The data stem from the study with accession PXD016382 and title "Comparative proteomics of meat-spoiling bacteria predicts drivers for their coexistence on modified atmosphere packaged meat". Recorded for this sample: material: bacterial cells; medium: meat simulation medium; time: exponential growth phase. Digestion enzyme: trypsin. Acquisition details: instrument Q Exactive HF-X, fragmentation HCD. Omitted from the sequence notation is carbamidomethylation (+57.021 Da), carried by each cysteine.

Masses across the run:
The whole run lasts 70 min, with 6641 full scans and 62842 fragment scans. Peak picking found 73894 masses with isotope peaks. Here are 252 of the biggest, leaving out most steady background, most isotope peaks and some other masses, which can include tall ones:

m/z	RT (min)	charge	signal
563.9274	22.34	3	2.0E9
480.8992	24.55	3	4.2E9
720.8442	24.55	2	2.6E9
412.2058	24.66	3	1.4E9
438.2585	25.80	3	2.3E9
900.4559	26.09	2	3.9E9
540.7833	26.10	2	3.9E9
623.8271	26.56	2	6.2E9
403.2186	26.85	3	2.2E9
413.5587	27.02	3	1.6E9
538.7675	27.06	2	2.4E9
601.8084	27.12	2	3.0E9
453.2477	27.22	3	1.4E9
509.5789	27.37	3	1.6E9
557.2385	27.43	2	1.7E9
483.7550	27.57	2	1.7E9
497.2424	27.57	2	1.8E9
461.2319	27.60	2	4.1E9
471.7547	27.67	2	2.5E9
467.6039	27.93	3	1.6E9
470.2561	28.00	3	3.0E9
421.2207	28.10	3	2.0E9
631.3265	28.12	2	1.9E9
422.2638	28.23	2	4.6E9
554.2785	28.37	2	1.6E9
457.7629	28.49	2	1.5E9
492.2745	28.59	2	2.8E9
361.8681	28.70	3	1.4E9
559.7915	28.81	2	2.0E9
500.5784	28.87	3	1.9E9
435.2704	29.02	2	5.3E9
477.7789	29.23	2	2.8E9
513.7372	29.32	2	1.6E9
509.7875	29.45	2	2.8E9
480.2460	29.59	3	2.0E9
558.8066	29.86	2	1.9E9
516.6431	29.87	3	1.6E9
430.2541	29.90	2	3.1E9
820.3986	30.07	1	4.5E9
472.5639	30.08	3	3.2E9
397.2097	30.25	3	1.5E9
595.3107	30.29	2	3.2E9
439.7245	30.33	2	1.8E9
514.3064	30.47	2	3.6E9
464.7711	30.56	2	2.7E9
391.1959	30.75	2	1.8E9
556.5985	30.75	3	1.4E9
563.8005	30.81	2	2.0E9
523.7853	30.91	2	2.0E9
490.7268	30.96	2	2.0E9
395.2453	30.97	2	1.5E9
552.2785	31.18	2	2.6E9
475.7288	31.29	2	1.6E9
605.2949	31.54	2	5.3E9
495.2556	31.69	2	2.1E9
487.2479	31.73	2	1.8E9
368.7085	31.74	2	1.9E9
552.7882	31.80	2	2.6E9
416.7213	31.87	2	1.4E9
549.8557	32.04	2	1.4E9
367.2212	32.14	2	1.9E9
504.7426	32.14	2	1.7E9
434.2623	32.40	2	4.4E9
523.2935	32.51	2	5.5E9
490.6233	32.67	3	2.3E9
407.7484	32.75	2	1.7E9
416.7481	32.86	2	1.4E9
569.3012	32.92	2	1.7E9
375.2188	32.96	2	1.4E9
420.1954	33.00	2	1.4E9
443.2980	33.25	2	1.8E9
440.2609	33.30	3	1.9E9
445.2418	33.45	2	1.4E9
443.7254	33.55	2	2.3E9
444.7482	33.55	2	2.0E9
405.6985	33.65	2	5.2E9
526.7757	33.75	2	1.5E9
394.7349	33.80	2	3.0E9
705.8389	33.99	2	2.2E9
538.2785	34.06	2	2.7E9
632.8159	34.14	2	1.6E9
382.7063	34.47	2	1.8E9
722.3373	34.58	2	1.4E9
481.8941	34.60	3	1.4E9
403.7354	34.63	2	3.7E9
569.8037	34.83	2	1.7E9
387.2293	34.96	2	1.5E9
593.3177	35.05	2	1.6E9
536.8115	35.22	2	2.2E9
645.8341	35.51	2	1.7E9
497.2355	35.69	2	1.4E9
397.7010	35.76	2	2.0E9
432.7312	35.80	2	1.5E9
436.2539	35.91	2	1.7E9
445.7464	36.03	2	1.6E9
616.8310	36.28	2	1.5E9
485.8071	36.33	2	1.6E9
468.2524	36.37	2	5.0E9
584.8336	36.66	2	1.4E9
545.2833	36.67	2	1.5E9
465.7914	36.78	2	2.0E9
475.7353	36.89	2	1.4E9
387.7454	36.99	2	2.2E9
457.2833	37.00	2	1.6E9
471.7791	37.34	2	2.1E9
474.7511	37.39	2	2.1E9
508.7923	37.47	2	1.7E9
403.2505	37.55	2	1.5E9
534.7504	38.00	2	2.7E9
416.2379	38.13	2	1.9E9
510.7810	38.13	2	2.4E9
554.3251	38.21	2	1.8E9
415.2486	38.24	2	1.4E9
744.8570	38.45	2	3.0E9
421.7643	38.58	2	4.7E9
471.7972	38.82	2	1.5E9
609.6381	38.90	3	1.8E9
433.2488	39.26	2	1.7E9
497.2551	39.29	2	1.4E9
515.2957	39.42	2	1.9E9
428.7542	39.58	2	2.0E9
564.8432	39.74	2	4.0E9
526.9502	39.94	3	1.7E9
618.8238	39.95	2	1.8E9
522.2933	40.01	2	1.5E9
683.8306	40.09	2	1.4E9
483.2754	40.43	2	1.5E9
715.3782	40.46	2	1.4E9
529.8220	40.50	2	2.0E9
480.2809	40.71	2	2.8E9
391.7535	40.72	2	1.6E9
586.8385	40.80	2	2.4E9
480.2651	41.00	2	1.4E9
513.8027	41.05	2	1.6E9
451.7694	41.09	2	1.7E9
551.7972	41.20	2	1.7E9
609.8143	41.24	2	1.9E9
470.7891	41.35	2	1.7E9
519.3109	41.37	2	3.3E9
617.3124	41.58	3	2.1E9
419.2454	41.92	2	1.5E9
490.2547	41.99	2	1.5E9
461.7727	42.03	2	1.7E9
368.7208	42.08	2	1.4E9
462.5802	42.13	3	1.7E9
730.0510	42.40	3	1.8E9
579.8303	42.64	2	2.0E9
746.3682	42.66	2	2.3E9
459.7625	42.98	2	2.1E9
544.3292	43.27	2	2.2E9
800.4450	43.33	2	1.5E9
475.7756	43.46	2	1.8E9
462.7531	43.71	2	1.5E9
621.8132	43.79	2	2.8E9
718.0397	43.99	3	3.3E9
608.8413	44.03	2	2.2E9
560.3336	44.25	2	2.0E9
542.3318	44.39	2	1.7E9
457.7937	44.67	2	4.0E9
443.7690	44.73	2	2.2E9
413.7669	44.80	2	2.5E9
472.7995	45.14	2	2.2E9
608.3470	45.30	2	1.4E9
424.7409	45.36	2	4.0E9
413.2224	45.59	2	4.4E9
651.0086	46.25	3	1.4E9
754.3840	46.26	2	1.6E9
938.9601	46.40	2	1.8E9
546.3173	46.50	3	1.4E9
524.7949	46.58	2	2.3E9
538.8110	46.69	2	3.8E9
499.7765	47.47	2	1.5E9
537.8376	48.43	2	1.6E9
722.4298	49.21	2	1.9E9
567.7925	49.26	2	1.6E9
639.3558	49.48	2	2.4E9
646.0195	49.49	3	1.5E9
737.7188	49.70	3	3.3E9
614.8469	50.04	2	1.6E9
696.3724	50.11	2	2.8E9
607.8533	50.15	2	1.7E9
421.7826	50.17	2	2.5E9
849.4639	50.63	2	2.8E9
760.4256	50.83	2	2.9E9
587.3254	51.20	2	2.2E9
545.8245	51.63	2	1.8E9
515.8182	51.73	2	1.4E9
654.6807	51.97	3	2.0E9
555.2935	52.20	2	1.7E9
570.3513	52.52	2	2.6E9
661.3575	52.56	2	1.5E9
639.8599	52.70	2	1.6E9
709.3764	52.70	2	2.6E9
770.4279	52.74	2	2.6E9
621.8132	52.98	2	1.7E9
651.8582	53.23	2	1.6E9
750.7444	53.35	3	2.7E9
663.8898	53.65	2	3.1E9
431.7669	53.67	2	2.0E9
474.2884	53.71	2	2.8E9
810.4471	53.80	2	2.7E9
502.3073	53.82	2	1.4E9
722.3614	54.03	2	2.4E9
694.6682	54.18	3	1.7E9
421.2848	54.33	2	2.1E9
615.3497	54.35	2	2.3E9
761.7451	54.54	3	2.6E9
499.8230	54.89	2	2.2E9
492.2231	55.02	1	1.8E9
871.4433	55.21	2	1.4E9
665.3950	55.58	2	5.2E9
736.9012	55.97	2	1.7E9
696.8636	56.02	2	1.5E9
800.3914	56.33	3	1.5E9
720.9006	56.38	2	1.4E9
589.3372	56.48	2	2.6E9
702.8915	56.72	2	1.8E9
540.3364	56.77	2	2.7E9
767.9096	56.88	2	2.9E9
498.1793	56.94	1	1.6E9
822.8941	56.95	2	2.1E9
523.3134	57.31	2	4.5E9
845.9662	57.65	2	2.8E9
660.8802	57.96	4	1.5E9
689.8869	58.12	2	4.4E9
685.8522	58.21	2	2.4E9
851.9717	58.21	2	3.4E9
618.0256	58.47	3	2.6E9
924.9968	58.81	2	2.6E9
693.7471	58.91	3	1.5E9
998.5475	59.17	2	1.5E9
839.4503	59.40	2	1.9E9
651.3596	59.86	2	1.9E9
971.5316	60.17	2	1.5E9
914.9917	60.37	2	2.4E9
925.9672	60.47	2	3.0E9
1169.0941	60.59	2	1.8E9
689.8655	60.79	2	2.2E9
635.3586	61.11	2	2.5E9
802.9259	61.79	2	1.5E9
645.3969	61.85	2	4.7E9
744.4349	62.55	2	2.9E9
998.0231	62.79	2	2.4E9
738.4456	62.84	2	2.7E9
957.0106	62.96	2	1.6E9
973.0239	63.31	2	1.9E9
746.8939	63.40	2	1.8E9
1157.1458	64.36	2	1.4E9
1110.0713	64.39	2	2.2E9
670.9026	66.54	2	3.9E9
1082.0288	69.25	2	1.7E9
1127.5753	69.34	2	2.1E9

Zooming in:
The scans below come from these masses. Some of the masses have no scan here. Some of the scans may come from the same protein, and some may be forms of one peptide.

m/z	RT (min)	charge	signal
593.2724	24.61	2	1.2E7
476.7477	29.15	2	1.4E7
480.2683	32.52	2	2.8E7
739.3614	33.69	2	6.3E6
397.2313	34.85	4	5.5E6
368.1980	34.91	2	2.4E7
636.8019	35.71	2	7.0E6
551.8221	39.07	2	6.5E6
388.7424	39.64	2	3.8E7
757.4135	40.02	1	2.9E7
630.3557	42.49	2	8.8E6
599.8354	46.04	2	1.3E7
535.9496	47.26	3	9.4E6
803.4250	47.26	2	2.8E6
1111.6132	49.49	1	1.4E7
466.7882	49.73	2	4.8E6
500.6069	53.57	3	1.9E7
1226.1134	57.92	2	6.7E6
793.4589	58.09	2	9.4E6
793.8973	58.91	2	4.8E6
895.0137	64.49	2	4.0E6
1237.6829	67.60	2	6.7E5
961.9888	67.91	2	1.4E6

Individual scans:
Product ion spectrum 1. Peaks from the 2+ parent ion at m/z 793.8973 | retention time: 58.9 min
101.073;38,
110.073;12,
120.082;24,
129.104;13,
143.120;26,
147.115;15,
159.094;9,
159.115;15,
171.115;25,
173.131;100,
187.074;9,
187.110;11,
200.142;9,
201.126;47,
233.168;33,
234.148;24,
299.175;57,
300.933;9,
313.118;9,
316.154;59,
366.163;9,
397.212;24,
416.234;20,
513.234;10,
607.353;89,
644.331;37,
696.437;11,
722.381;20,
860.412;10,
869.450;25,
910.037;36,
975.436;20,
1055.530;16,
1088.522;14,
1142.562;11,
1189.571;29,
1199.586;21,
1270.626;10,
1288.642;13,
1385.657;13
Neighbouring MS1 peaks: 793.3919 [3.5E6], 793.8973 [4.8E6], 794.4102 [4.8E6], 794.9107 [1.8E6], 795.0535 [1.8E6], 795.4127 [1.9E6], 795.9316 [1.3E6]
Explained peaks: 147.115: y1 | 234.148: y2 | 397.212: y3 | 607.353: y5 | 722.381: y6 | 869.450: y7 | 1055.530: y8 | 1142.562: y9 | 1199.586: y10 | 1270.626: y11 | 1385.657: y12 | 201.126: b2 | 316.154: b3 | 1189.571: b11 | 129.104: y1-18 | 513.234: b6-18 | 173.131: a2 | 187.074: internal DA | 120.082: immonium F | 159.094: immonium W
Candidate sequences:
1. SLDAGSWFDPLYSK via the M+1 peak: confident, 99%

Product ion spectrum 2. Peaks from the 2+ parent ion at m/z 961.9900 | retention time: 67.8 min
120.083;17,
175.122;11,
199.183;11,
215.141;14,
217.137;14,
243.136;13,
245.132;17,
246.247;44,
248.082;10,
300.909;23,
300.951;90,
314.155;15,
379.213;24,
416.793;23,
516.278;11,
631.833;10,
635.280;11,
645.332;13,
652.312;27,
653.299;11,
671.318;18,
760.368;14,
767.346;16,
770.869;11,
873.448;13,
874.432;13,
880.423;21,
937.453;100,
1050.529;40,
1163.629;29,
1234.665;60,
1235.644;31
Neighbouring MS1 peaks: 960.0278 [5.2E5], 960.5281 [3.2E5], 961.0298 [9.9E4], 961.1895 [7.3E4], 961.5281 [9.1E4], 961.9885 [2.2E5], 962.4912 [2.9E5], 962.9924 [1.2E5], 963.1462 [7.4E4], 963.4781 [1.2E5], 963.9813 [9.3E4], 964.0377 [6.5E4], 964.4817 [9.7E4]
Explained peaks: 175.122: y1 | 379.213: y3 | 652.312: y6 | 767.346: y7 | 880.423: y8 | 937.453: y9 | 1050.529: y10 | 1163.629: y11 | 1234.665: y12 | 760.368: b7 | 873.448: b8 | 635.280: y6-17 | 671.318: b6-18 | 217.137: internal PF-28 | 245.132: internal PF | 120.083: immonium F
Candidate sequences:
1. EDPFSIALLGIDTGDFGR: probable, 90%

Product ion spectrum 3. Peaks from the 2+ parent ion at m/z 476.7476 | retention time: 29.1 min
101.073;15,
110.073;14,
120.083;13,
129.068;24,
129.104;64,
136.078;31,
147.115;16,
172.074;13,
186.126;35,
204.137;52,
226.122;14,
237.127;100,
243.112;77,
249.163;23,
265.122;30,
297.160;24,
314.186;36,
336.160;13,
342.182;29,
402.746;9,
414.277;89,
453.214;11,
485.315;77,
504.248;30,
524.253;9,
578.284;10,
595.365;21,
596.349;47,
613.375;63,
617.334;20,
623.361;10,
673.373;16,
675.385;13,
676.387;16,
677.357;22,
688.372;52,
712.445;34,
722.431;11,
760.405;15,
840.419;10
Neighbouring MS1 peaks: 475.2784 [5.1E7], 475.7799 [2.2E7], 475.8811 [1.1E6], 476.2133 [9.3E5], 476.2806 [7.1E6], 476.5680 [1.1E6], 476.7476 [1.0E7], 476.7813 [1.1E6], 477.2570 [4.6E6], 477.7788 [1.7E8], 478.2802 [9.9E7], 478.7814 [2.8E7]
Explained peaks: 147.115: y1 | 504.248: y5 | 617.334: y6 | 688.372: y7 | 265.122: b2 | 336.160: b3 | 129.104: y1-18 | 237.127: a2 | 342.182: internal IGGN | 136.078: immonium Y
Candidate sequences:
1. TYAIGGNEK: probable, 90%
2. TYALGGNEK: unlikely, 10%

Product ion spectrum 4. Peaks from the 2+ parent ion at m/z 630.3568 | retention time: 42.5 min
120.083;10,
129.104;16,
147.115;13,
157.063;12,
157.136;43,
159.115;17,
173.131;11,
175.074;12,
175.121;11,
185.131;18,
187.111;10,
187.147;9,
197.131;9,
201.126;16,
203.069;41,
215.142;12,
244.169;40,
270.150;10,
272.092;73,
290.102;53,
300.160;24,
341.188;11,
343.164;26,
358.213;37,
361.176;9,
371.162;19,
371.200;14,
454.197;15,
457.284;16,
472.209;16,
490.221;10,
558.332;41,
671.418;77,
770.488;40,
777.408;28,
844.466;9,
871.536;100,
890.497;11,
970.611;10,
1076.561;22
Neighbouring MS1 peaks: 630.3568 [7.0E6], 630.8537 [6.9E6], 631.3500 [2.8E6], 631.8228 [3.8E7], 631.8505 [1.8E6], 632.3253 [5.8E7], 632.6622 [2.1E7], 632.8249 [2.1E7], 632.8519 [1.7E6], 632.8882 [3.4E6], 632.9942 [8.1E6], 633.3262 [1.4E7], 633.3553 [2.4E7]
Explained peaks: 147.115: y1 | 244.169: y2 | 358.213: y3 | 457.284: y4 | 558.332: y5 | 671.418: y6 | 770.488: y7 | 871.536: y8 | 970.611: y9 | 203.069: b2 | 290.102: b3 | 490.221: b5 | 129.104: y1-18 | 341.188: y3-17 | 272.092: b3-18 | 371.162: b4-18 | 472.209: b5-18 | 175.074: a2 | 159.115: internal SV-28 | 173.131: internal VT-28 | 187.111: internal SV | 187.147: internal LT-28 | 197.131: internal LT-18 | 201.126: internal VT | 215.142: internal LT
Candidate sequences:
1. SDSVTVLTVNPK: confident, 99%
Apparently also in the isolation window: AIDAITETAVEK, charge 2, m/z 630.85; its peaks: 185.131: b2 | 300.160: b3 | 371.200: b4 | 777.408: y7 | 890.497: y8 | 1076.561: y10

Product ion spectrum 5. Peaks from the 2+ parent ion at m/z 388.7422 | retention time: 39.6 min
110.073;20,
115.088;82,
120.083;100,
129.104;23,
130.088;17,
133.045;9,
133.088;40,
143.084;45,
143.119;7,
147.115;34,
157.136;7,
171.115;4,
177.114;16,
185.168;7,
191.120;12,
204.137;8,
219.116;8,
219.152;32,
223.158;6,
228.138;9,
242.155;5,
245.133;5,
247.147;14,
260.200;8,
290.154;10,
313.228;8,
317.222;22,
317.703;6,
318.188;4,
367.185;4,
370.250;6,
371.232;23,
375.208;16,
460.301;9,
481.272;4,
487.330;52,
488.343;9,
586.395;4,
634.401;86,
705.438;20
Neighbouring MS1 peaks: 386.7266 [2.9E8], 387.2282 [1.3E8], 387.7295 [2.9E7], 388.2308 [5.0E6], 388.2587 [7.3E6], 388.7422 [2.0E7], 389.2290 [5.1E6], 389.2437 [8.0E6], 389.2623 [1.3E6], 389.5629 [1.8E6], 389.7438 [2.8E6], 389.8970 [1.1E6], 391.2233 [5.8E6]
Explained peaks: 147.115: y1 | 260.200: y2 | 317.222: y3 | 487.330: y5 | 634.401: y6 | 317.703: y6(2+) | 705.438: y7 | 143.084: b2 | 290.154: b3 | 129.104: y1-18 | 130.088: y1-17 | 370.250: y4-18 | 371.232: y4-17 | 115.088: a2 | 143.119: internal VA-28 | 171.115: internal VA | 191.120: internal AF-28 | 219.116: internal AF | 219.152: internal FV-28 | 228.138: internal VAG | 242.155: internal AGL | 247.147: internal FV | 375.208: internal FVAG | 120.083: immonium F
Candidate sequences:
1. AAFVAGLK: likely, 80%
2. AAFVAGIK: unlikely, 20%

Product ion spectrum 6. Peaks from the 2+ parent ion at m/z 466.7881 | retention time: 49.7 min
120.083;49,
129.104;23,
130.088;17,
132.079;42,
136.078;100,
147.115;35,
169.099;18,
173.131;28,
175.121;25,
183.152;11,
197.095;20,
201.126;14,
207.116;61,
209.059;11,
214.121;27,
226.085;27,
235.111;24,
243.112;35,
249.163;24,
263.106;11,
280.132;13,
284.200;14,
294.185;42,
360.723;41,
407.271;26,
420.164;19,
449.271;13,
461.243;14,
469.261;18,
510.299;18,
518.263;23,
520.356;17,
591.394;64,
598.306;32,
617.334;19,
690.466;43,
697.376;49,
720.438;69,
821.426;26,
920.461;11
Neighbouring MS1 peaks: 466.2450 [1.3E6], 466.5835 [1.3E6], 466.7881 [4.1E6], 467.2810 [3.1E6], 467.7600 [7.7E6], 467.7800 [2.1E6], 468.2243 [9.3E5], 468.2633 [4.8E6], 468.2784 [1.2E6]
Explained peaks: 147.115: y1 | 294.185: y2 | 407.271: y3 | 520.356: y4 | 591.394: y5 | 690.466: y6 | 243.112: b2 | 129.104: y1-18 | 130.088: y1-17 | 226.085: b2-17 | 284.200: internal VAL | 120.083: immonium F
Candidate sequences:
1. NQVALLFK: confident, 99%

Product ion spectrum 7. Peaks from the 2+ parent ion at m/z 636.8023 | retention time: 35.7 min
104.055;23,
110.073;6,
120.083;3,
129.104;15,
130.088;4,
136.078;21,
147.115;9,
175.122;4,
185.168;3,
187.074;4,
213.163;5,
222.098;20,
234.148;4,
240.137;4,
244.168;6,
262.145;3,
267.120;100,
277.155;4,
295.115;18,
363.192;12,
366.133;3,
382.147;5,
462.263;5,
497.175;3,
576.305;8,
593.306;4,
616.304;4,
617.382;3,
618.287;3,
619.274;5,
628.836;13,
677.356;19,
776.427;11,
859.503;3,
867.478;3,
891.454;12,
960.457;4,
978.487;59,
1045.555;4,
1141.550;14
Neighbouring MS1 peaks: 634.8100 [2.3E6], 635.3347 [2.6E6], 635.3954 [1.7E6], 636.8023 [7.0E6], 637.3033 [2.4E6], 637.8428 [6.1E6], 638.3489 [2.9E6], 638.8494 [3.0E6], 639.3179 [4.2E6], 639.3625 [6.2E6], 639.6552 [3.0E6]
Explained peaks: 147.115: y1 | 262.145: y2 | 363.192: y3 | 462.263: y4 | 576.305: y5 | 677.356: y6 | 776.427: y7 | 891.454: y8 | 978.487: y9 | 1141.550: y10 | 295.115: b2 | 382.147: b3 | 497.175: b4 | 129.104: y1-18 | 130.088: y1-17 | 267.120: a2 | 366.133: internal YSD | 104.055: immonium M | 136.078: immonium Y
Candidate sequences:
1. MYSDVTNVTDK: confident, 99%

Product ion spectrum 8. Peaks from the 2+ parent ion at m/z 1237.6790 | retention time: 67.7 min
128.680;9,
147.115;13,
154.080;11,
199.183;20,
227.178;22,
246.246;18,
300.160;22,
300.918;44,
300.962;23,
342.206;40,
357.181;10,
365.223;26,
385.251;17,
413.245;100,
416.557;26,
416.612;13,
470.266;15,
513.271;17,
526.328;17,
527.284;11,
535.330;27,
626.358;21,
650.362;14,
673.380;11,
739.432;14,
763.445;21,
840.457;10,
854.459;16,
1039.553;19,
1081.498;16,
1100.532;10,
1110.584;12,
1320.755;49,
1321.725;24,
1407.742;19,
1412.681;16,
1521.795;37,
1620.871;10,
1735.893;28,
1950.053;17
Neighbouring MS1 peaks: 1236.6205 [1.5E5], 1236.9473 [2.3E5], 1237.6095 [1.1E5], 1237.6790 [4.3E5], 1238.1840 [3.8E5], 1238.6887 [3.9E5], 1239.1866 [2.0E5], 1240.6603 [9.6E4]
Explained peaks: 147.115: y1 | 365.223: y3 | 535.330: y5 | 650.362: y6 | 763.445: y7 | 1039.553: y9 | 1110.584: y10 | 1320.755: y12 | 1407.742: y13 | 1521.795: y14 | 1620.871: y15 | 1735.893: y16 | 227.178: b2 | 342.206: b3 | 413.245: b4 | 526.328: b5 | 739.432: b8 | 854.459: b9 | 199.183: a2 | 300.160: internal IDA | 357.181: internal DAIG
Candidate sequences:
1. IIDAIGGVDVNSPLAFELDGIAFK: confident, 99%

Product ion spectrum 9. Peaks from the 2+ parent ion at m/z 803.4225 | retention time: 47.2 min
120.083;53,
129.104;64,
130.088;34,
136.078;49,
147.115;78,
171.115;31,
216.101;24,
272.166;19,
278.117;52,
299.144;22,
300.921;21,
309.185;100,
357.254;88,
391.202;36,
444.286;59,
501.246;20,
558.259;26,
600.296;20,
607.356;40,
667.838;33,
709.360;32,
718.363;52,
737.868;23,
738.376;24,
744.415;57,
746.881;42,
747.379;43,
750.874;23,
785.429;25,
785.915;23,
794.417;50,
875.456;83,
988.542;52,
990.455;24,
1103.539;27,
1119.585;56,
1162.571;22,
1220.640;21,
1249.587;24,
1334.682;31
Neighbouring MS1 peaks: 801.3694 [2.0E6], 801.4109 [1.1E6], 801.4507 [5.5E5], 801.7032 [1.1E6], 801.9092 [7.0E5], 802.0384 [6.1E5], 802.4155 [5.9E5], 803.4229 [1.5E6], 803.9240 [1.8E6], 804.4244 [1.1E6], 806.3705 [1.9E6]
Explained peaks: 147.115: y1 | 357.254: y3 | 444.286: y4 | 607.356: y5 | 744.415: y6 | 875.456: y7 | 988.542: y8 | 1119.585: y9 | 1220.640: y10 | 1334.682: y12 | 667.838: y12(2+) | 718.363: y13(2+) | 746.881: y14(2+) | 171.115: b2 | 272.166: b3 | 1249.587: b12 | 129.104: y1-18 | 130.088: y1-17 | 709.360: y13-18(2+) | 737.868: y14-18(2+) | 738.376: y14-17(2+) | 600.296: b7-18 | 794.417: p-18(2+) | 216.101: internal GTG | 136.078: immonium Y | 747.379: y14(2+) 13C
Candidate sequences:
1. LGTGGTMIMHYSPLK: confident, 99%

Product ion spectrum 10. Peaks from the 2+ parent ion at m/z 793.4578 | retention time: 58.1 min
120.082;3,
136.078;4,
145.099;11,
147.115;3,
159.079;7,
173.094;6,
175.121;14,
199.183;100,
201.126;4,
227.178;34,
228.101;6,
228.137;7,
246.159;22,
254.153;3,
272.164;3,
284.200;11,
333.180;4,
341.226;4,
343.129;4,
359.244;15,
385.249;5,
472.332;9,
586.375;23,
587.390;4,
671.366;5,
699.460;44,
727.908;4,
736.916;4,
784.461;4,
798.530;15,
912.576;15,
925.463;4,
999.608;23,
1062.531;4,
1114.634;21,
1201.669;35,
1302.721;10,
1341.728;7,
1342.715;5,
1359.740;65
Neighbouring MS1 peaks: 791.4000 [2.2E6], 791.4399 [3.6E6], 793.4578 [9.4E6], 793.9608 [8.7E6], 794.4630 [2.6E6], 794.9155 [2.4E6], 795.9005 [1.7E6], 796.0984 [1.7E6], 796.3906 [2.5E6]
Explained peaks: 175.121: y1 | 246.159: y2 | 359.244: y3 | 472.332: y4 | 586.375: y5 | 699.460: y6 | 798.530: y7 | 912.576: y8 | 999.608: y9 | 1114.634: y10 | 1201.669: y11 | 1302.721: y12 | 1359.740: y13 | 736.916: y14(2+) | 227.178: b2 | 284.200: b3 | 385.249: b4 | 1341.728: y13-18 | 1342.715: y13-17 | 671.366: y13-18(2+) | 727.908: y14-18(2+) | 199.183: a2 | 784.461: p-18(2+) | 159.079: internal GT | 228.137: internal LN | 254.153: internal IGT-18 | 272.164: internal IGT
Candidate sequences:
1. LIGTSDSNVLNLIAR: confident, 99%

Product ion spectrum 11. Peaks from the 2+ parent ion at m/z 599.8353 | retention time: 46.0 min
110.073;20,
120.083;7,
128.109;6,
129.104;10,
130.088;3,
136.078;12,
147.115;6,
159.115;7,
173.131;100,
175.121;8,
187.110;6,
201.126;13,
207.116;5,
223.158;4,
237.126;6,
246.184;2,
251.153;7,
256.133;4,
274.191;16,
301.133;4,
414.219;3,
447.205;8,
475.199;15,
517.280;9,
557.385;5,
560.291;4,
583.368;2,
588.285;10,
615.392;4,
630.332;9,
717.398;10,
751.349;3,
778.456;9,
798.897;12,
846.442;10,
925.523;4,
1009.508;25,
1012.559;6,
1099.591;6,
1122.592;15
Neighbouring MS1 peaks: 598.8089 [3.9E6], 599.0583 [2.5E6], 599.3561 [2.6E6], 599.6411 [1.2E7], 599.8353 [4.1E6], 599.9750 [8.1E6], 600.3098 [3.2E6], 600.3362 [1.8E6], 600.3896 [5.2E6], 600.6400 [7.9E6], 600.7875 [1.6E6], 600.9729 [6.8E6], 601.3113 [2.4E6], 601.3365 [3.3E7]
Explained peaks: 147.115: y1 | 246.184: y2 | 615.392: y5 | 778.456: y6 | 925.523: y7 | 1012.559: y8 | 1099.591: y9 | 187.110: b2 | 129.104: y1-18 | 130.088: y1-17 | 256.133: b3-18 | 159.115: a2 | 120.083: immonium F | 136.078: immonium Y
Candidate sequences:
1. VSSFYQQIVK: confident, 99%

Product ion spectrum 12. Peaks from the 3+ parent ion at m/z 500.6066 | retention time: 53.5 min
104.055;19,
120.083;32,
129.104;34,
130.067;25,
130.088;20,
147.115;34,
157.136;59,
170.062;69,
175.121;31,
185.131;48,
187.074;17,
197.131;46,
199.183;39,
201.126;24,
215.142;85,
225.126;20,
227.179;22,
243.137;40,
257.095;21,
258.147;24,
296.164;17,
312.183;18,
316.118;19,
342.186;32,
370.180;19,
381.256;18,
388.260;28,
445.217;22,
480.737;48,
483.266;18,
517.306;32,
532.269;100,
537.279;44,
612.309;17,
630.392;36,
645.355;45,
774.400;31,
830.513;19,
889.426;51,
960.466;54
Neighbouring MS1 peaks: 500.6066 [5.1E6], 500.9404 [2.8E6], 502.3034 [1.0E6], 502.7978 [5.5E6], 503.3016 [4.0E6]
Explained peaks: 175.121: y1 | 312.183: y2 | 532.269: y4 | 645.355: y5 | 774.400: y6 | 889.426: y7 | 445.217: y7(2+) | 960.466: y8 | 480.737: y8(2+) | 537.279: y9(2+) | 243.137: b2 | 225.126: b2-18 | 296.164: b3-18 | 215.142: a2 | 157.136: internal LA-28 | 185.131: internal LA | 187.074: internal AD | 199.183: internal LL-28 | 227.179: internal LL | 316.118: internal ADE
Candidate sequences:
1. ELALLADELGYHR: confident, 99%

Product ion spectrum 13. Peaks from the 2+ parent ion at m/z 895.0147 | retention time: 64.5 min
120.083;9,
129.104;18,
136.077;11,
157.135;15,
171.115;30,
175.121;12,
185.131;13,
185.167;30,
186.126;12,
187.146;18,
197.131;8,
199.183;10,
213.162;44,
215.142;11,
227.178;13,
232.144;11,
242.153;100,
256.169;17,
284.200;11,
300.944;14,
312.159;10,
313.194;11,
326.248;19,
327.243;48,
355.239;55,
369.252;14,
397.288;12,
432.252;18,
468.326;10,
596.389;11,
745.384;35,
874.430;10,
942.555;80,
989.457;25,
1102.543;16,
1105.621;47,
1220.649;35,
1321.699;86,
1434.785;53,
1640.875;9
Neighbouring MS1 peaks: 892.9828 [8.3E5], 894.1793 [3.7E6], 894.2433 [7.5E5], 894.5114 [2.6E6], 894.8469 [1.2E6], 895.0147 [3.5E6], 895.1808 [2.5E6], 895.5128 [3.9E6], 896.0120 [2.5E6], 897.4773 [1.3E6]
Explained peaks: 175.121: y1 | 942.555: y8 | 1105.621: y9 | 1220.649: y10 | 1321.699: y11 | 1434.785: y12 | 171.115: b2 | 242.153: b3 | 355.239: b4 | 468.326: b5 | 327.243: a4 | 157.135: internal AI-28 | 185.131: internal AI | 187.146: internal IT-28 | 197.131: internal IT-18 | 199.183: internal II-28 | 215.142: internal IT | 227.178: internal II | 256.169: internal AAI | 369.252: internal AAII | 136.077: immonium Y
Candidate sequences:
1. VAAIITDYPEIALMIR: confident, 99%

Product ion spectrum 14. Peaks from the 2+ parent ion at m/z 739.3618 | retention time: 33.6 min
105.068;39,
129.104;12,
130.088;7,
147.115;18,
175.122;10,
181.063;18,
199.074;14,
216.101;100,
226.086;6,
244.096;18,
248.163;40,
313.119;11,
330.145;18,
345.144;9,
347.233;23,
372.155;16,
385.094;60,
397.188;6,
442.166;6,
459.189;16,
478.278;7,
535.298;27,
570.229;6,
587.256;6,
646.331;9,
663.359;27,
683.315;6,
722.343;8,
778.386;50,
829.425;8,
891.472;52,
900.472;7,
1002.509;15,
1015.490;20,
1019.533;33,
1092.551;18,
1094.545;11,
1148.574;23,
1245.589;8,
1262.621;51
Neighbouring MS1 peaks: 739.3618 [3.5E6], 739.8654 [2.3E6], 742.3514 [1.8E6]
Explained peaks: 147.115: y1 | 248.163: y2 | 347.233: y3 | 478.278: y4 | 535.298: y5 | 663.359: y6 | 778.386: y7 | 891.472: y8 | 1019.533: y9 | 1148.574: y10 | 1262.621: y11 | 216.101: b2 | 330.145: b3 | 459.189: b4 | 587.256: b5 | 129.104: y1-18 | 130.088: y1-17 | 646.331: y6-17 | 1002.509: y9-17 | 1245.589: y11-17 | 199.074: b2-17 | 313.119: b3-17 | 442.166: b4-17 | 570.229: b5-17 | 683.315: b6-17 | 226.086: internal NE-18 | 244.096: internal NE | 372.155: internal QNE
Candidate sequences:
1. SQNEQLDQGMVTK: confident, 99%

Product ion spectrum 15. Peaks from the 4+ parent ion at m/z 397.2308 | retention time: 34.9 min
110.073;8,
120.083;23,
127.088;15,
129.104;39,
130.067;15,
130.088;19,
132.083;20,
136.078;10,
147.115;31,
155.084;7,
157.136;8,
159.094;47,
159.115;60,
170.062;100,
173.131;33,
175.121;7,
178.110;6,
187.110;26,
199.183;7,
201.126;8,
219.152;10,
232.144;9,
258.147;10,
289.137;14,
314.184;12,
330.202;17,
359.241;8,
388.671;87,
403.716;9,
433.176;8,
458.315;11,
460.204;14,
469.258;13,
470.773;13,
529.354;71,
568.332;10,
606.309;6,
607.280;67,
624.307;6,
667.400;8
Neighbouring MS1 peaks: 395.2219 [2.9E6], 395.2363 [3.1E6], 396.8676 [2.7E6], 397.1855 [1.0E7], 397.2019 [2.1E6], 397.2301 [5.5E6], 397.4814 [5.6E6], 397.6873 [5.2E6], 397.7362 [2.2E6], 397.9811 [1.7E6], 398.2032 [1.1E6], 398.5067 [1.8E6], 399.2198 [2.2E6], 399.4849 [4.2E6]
Explained peaks: 175.121: y1 | 359.241: y3 | 199.183: a2
Candidate sequences:
1. LIGTSDSNVLNLIAR: possible, 60%
2. none of these: possible, 40%

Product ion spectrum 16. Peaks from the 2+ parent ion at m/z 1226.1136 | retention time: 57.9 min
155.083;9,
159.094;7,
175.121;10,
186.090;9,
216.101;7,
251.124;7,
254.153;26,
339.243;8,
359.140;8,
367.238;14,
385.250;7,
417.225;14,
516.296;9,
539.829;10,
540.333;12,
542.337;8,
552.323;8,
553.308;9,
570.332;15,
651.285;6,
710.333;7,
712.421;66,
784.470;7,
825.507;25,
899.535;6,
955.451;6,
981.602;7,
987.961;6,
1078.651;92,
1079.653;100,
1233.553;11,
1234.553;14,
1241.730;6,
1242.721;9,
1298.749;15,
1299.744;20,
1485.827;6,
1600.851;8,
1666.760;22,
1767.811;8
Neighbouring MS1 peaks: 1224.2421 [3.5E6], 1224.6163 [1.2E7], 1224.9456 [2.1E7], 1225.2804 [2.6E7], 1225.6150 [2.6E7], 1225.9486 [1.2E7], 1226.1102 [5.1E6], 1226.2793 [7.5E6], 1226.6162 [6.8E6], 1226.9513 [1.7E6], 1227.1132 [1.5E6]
Explained peaks: 175.121: y1 | 651.285: y5 | 1666.760: y14 | 1767.811: y15 | 186.090: b2 | 570.332: b6 | 784.470: b8 | 552.323: b6-18 | 553.308: b6-17 | 542.337: a6
Candidate sequences:
1. GQLTGIITPEEAQNFSLTEMDR via the M+1 peak: probable, 90%

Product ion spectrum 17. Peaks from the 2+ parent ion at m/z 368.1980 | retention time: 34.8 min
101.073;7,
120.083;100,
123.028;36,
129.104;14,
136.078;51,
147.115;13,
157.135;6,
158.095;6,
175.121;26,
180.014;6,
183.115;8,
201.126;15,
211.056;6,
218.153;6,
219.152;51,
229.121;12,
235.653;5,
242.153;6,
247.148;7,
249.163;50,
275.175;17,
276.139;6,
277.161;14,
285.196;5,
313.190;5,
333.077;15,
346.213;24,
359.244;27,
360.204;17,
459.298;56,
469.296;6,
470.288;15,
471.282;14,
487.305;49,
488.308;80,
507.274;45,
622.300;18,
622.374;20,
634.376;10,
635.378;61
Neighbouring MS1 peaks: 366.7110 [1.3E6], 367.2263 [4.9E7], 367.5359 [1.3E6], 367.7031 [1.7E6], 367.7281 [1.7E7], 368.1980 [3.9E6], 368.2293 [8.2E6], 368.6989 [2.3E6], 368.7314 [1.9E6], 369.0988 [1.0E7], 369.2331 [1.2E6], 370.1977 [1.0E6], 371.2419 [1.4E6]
Explained peaks: 175.121: y1 | 360.204: y4 | 507.274: y5 | 622.300: y6 | 229.121: b2 | 158.095: y1-17 | 201.126: a2 | 276.139: internal FGA | 120.083: immonium F
Candidate sequences:
1. IDFGAGR: confident, 98%

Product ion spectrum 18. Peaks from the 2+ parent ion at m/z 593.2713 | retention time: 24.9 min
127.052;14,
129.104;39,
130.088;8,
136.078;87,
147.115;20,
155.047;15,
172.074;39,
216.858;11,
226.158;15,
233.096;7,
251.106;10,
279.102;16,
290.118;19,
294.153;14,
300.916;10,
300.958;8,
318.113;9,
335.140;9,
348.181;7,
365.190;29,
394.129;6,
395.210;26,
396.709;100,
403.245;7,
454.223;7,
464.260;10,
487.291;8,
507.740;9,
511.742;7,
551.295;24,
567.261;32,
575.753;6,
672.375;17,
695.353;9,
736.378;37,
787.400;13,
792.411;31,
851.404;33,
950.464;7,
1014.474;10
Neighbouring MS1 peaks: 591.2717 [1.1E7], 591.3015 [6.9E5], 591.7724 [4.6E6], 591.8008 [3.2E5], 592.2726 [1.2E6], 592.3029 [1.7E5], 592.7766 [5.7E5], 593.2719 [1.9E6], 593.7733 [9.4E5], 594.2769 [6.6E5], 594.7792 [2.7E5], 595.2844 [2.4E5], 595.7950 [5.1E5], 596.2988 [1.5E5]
Explained peaks: 395.210: y3 | 567.261: y5 | 695.353: y6 | 348.181: y6(2+) | 792.411: y7 | 396.709: y7(2+) | 454.223: y8(2+) | 511.742: y9(2+) | 279.102: b2 | 394.129: b3 | 251.106: a2 | 226.158: internal PK | 136.078: immonium Y
Candidate sequences:
1. YDDPKGDYGR: confident, 99%

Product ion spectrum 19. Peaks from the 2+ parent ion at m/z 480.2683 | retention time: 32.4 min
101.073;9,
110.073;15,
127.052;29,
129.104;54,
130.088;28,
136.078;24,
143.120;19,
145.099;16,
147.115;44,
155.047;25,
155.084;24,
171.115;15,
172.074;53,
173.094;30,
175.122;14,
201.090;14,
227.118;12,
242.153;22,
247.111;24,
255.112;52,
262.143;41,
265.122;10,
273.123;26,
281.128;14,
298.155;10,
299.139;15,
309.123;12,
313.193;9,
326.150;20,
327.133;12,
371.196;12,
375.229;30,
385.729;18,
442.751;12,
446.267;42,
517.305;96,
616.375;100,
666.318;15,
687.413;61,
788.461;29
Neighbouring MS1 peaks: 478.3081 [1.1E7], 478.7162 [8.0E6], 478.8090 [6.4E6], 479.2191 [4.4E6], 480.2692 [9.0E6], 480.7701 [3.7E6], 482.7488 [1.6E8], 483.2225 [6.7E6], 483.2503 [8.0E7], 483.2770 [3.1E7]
Explained peaks: 147.115: y1 | 262.143: y2 | 375.229: y3 | 446.267: y4 | 517.305: y5 | 616.375: y6 | 687.413: y7 | 788.461: y8 | 172.074: b2 | 273.123: b3 | 129.104: y1-18 | 130.088: y1-17 | 385.729: y8-18(2+) | 442.751: y9-18(2+) | 155.047: b2-17 | 255.112: b3-18 | 326.150: b4-18 | 327.133: b4-17 | 143.120: internal AV-28 | 145.099: internal TA-28 | 155.084: internal TA-18 | 171.115: internal AV | 173.094: internal TA | 242.153: internal AVA | 313.193: internal AVAA | 371.196: internal AAID
Candidate sequences:
1. GNTAVAAIDK: confident, 99%

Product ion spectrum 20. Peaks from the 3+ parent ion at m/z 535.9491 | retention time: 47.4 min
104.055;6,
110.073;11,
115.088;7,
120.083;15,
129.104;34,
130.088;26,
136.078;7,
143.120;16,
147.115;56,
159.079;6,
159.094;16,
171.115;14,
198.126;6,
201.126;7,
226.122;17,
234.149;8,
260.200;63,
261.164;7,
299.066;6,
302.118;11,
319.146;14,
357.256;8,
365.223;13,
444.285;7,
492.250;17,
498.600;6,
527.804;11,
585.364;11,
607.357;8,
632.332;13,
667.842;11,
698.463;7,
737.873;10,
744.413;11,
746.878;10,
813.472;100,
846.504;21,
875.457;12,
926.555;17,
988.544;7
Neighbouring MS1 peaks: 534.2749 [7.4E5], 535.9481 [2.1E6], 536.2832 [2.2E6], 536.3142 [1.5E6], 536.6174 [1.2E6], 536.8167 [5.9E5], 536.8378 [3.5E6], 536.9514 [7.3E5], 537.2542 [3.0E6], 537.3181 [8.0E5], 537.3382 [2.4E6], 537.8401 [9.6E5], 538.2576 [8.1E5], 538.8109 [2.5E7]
The same neutral mass as scan 9, in a different charge state and at about the same time. The peaks in common include scan 9's y3, y4, y5, y6, y7, y8, y12(2+) and y14(2+).
Explained peaks: 147.115: y1 | 260.200: y2 | 357.256: y3 | 444.285: y4 | 607.357: y5 | 744.413: y6 | 875.457: y7 | 988.544: y8 | 667.842: y12(2+) | 746.878: y14(2+) | 171.115: b2 | 129.104: y1-18 | 130.088: y1-17 | 737.873: y14-18(2+) | 143.120: a2 | 159.079: internal GT | 104.055: immonium M | 110.073: immonium H | 136.078: immonium Y
Candidate sequences:
1. LGTGGTMIMHYSPLK: confident, 99%

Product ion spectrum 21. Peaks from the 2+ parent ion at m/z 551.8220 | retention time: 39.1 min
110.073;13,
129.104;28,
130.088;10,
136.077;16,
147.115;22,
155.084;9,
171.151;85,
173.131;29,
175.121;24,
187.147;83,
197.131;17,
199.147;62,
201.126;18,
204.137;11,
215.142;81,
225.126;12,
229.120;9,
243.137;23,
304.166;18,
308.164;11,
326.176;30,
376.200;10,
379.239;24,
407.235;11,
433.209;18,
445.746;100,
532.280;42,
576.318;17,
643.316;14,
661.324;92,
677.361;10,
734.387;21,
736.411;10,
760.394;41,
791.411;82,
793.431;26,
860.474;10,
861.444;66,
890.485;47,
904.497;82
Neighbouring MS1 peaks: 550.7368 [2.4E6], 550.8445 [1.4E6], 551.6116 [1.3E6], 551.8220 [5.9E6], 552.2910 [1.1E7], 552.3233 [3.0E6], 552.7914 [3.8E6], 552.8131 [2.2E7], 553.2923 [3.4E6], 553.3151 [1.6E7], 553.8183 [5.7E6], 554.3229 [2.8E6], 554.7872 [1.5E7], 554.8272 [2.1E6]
Explained peaks: 175.121: y1 | 376.200: y4 | 576.318: y6 | 677.361: y7 | 734.387: y8 | 791.411: y9 | 904.497: y10 | 199.147: b2 | 171.151: a2
Candidate sequences:
1. VVLGGTSLSGGR: confident, 99%

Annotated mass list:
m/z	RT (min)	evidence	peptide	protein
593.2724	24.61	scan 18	YDDPKGDYGR	LCP family protein (A0AAW9K2X6)
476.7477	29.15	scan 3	TYAIGGNEK	rbsC
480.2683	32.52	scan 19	GNTAVAAIDK	LLM class flavin-dependent oxidoreductase (A0AAW9JVS1)
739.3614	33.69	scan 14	SQNEQLDQGMVTK	Ethanolamine utilization protein (A0AAW9K317)
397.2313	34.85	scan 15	LIGTSDSNVLNLIAR (uncertain)	Ethanolamine utilization protein (A0AAW9K317), if the peptide is right
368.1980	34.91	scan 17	IDFGAGR	LLM class flavin-dependent oxidoreductase (A0AAW9JVS1)
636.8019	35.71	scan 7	MYSDVTNVTDK	LCP family protein (A0AAW9K2X6)
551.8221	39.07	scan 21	VVLGGTSLSGGR	rbsC
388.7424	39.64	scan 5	AAFVAGLK (I or L uncertain)	rbsC
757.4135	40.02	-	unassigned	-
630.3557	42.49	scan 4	SDSVTVLTVNPK	LCP family protein (A0AAW9K2X6)
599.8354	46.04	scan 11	VSSFYQQIVK	rbsC
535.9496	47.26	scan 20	LGTGGTMIMHYSPLK	LLM class flavin-dependent oxidoreductase (A0AAW9JVS1)
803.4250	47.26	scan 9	LGTGGTMIMHYSPLK	LLM class flavin-dependent oxidoreductase (A0AAW9JVS1)
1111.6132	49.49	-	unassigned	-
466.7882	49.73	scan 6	NQVALLFK	Glycerophosphodiester phosphodiesterase (A0AAW9JNQ1)
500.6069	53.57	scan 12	ELALLADELGYHR	LLM class flavin-dependent oxidoreductase (A0AAW9JVS1)
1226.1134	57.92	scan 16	GQLTGIITPEEAQNFSLTEMDR via the M+1 peak	LLM class flavin-dependent oxidoreductase (A0AAW9JVS1)
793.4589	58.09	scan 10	LIGTSDSNVLNLIAR	Ethanolamine utilization protein (A0AAW9K317)
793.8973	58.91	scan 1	SLDAGSWFDPLYSK via the M+1 peak	Glycerophosphodiester phosphodiesterase (A0AAW9JNQ1)
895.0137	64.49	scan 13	VAAIITDYPEIALMIR	Glycerophosphodiester phosphodiesterase (A0AAW9JNQ1)
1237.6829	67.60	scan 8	IIDAIGGVDVNSPLAFELDGIAFK	LCP family protein (A0AAW9K2X6)
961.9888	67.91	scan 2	EDPFSIALLGIDTGDFGR	LCP family protein (A0AAW9K2X6)

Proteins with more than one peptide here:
- Scans 1, 6 and 13: 3 peptides of Glycerophosphodiester phosphodiesterase (RAK27_06235, A0AAW9JNQ1). These scans cover residues 74-87, 160-167 and 224-239 of its 246 residues.
- Scans 2, 4, 7, 8 and 18: 5 peptides of LCP family protein (RAK27_09135, A0AAW9K2X6). These scans cover residues 29-39, 59-76, 82-93, 157-180 and 199-208 of its 304 residues.
- Scans 3, 5, 11 and 21: 4 peptides of Ribose ABC transporter permease (rbsC, A0AAW9JTU5). These scans cover residues 200-216, 262-273 and 298-307 of its 322 residues.
- Scans 9, 12, 16, 17, 19 and 20: 5 peptides of LLM class flavin-dependent oxidoreductase (RAK27_13530, A0AAW9JVS1). These scans cover residues 14-23, 26-38, 71-85, 101-107 and 251-272 of its 330 residues.
- Scans 10 and 14: 2 peptides of Ethanolamine utilization protein (RAK27_04095, A0AAW9K317). These scans cover residues 29-43 and 147-159 of its 202 residues. Scan 15 may belong here too.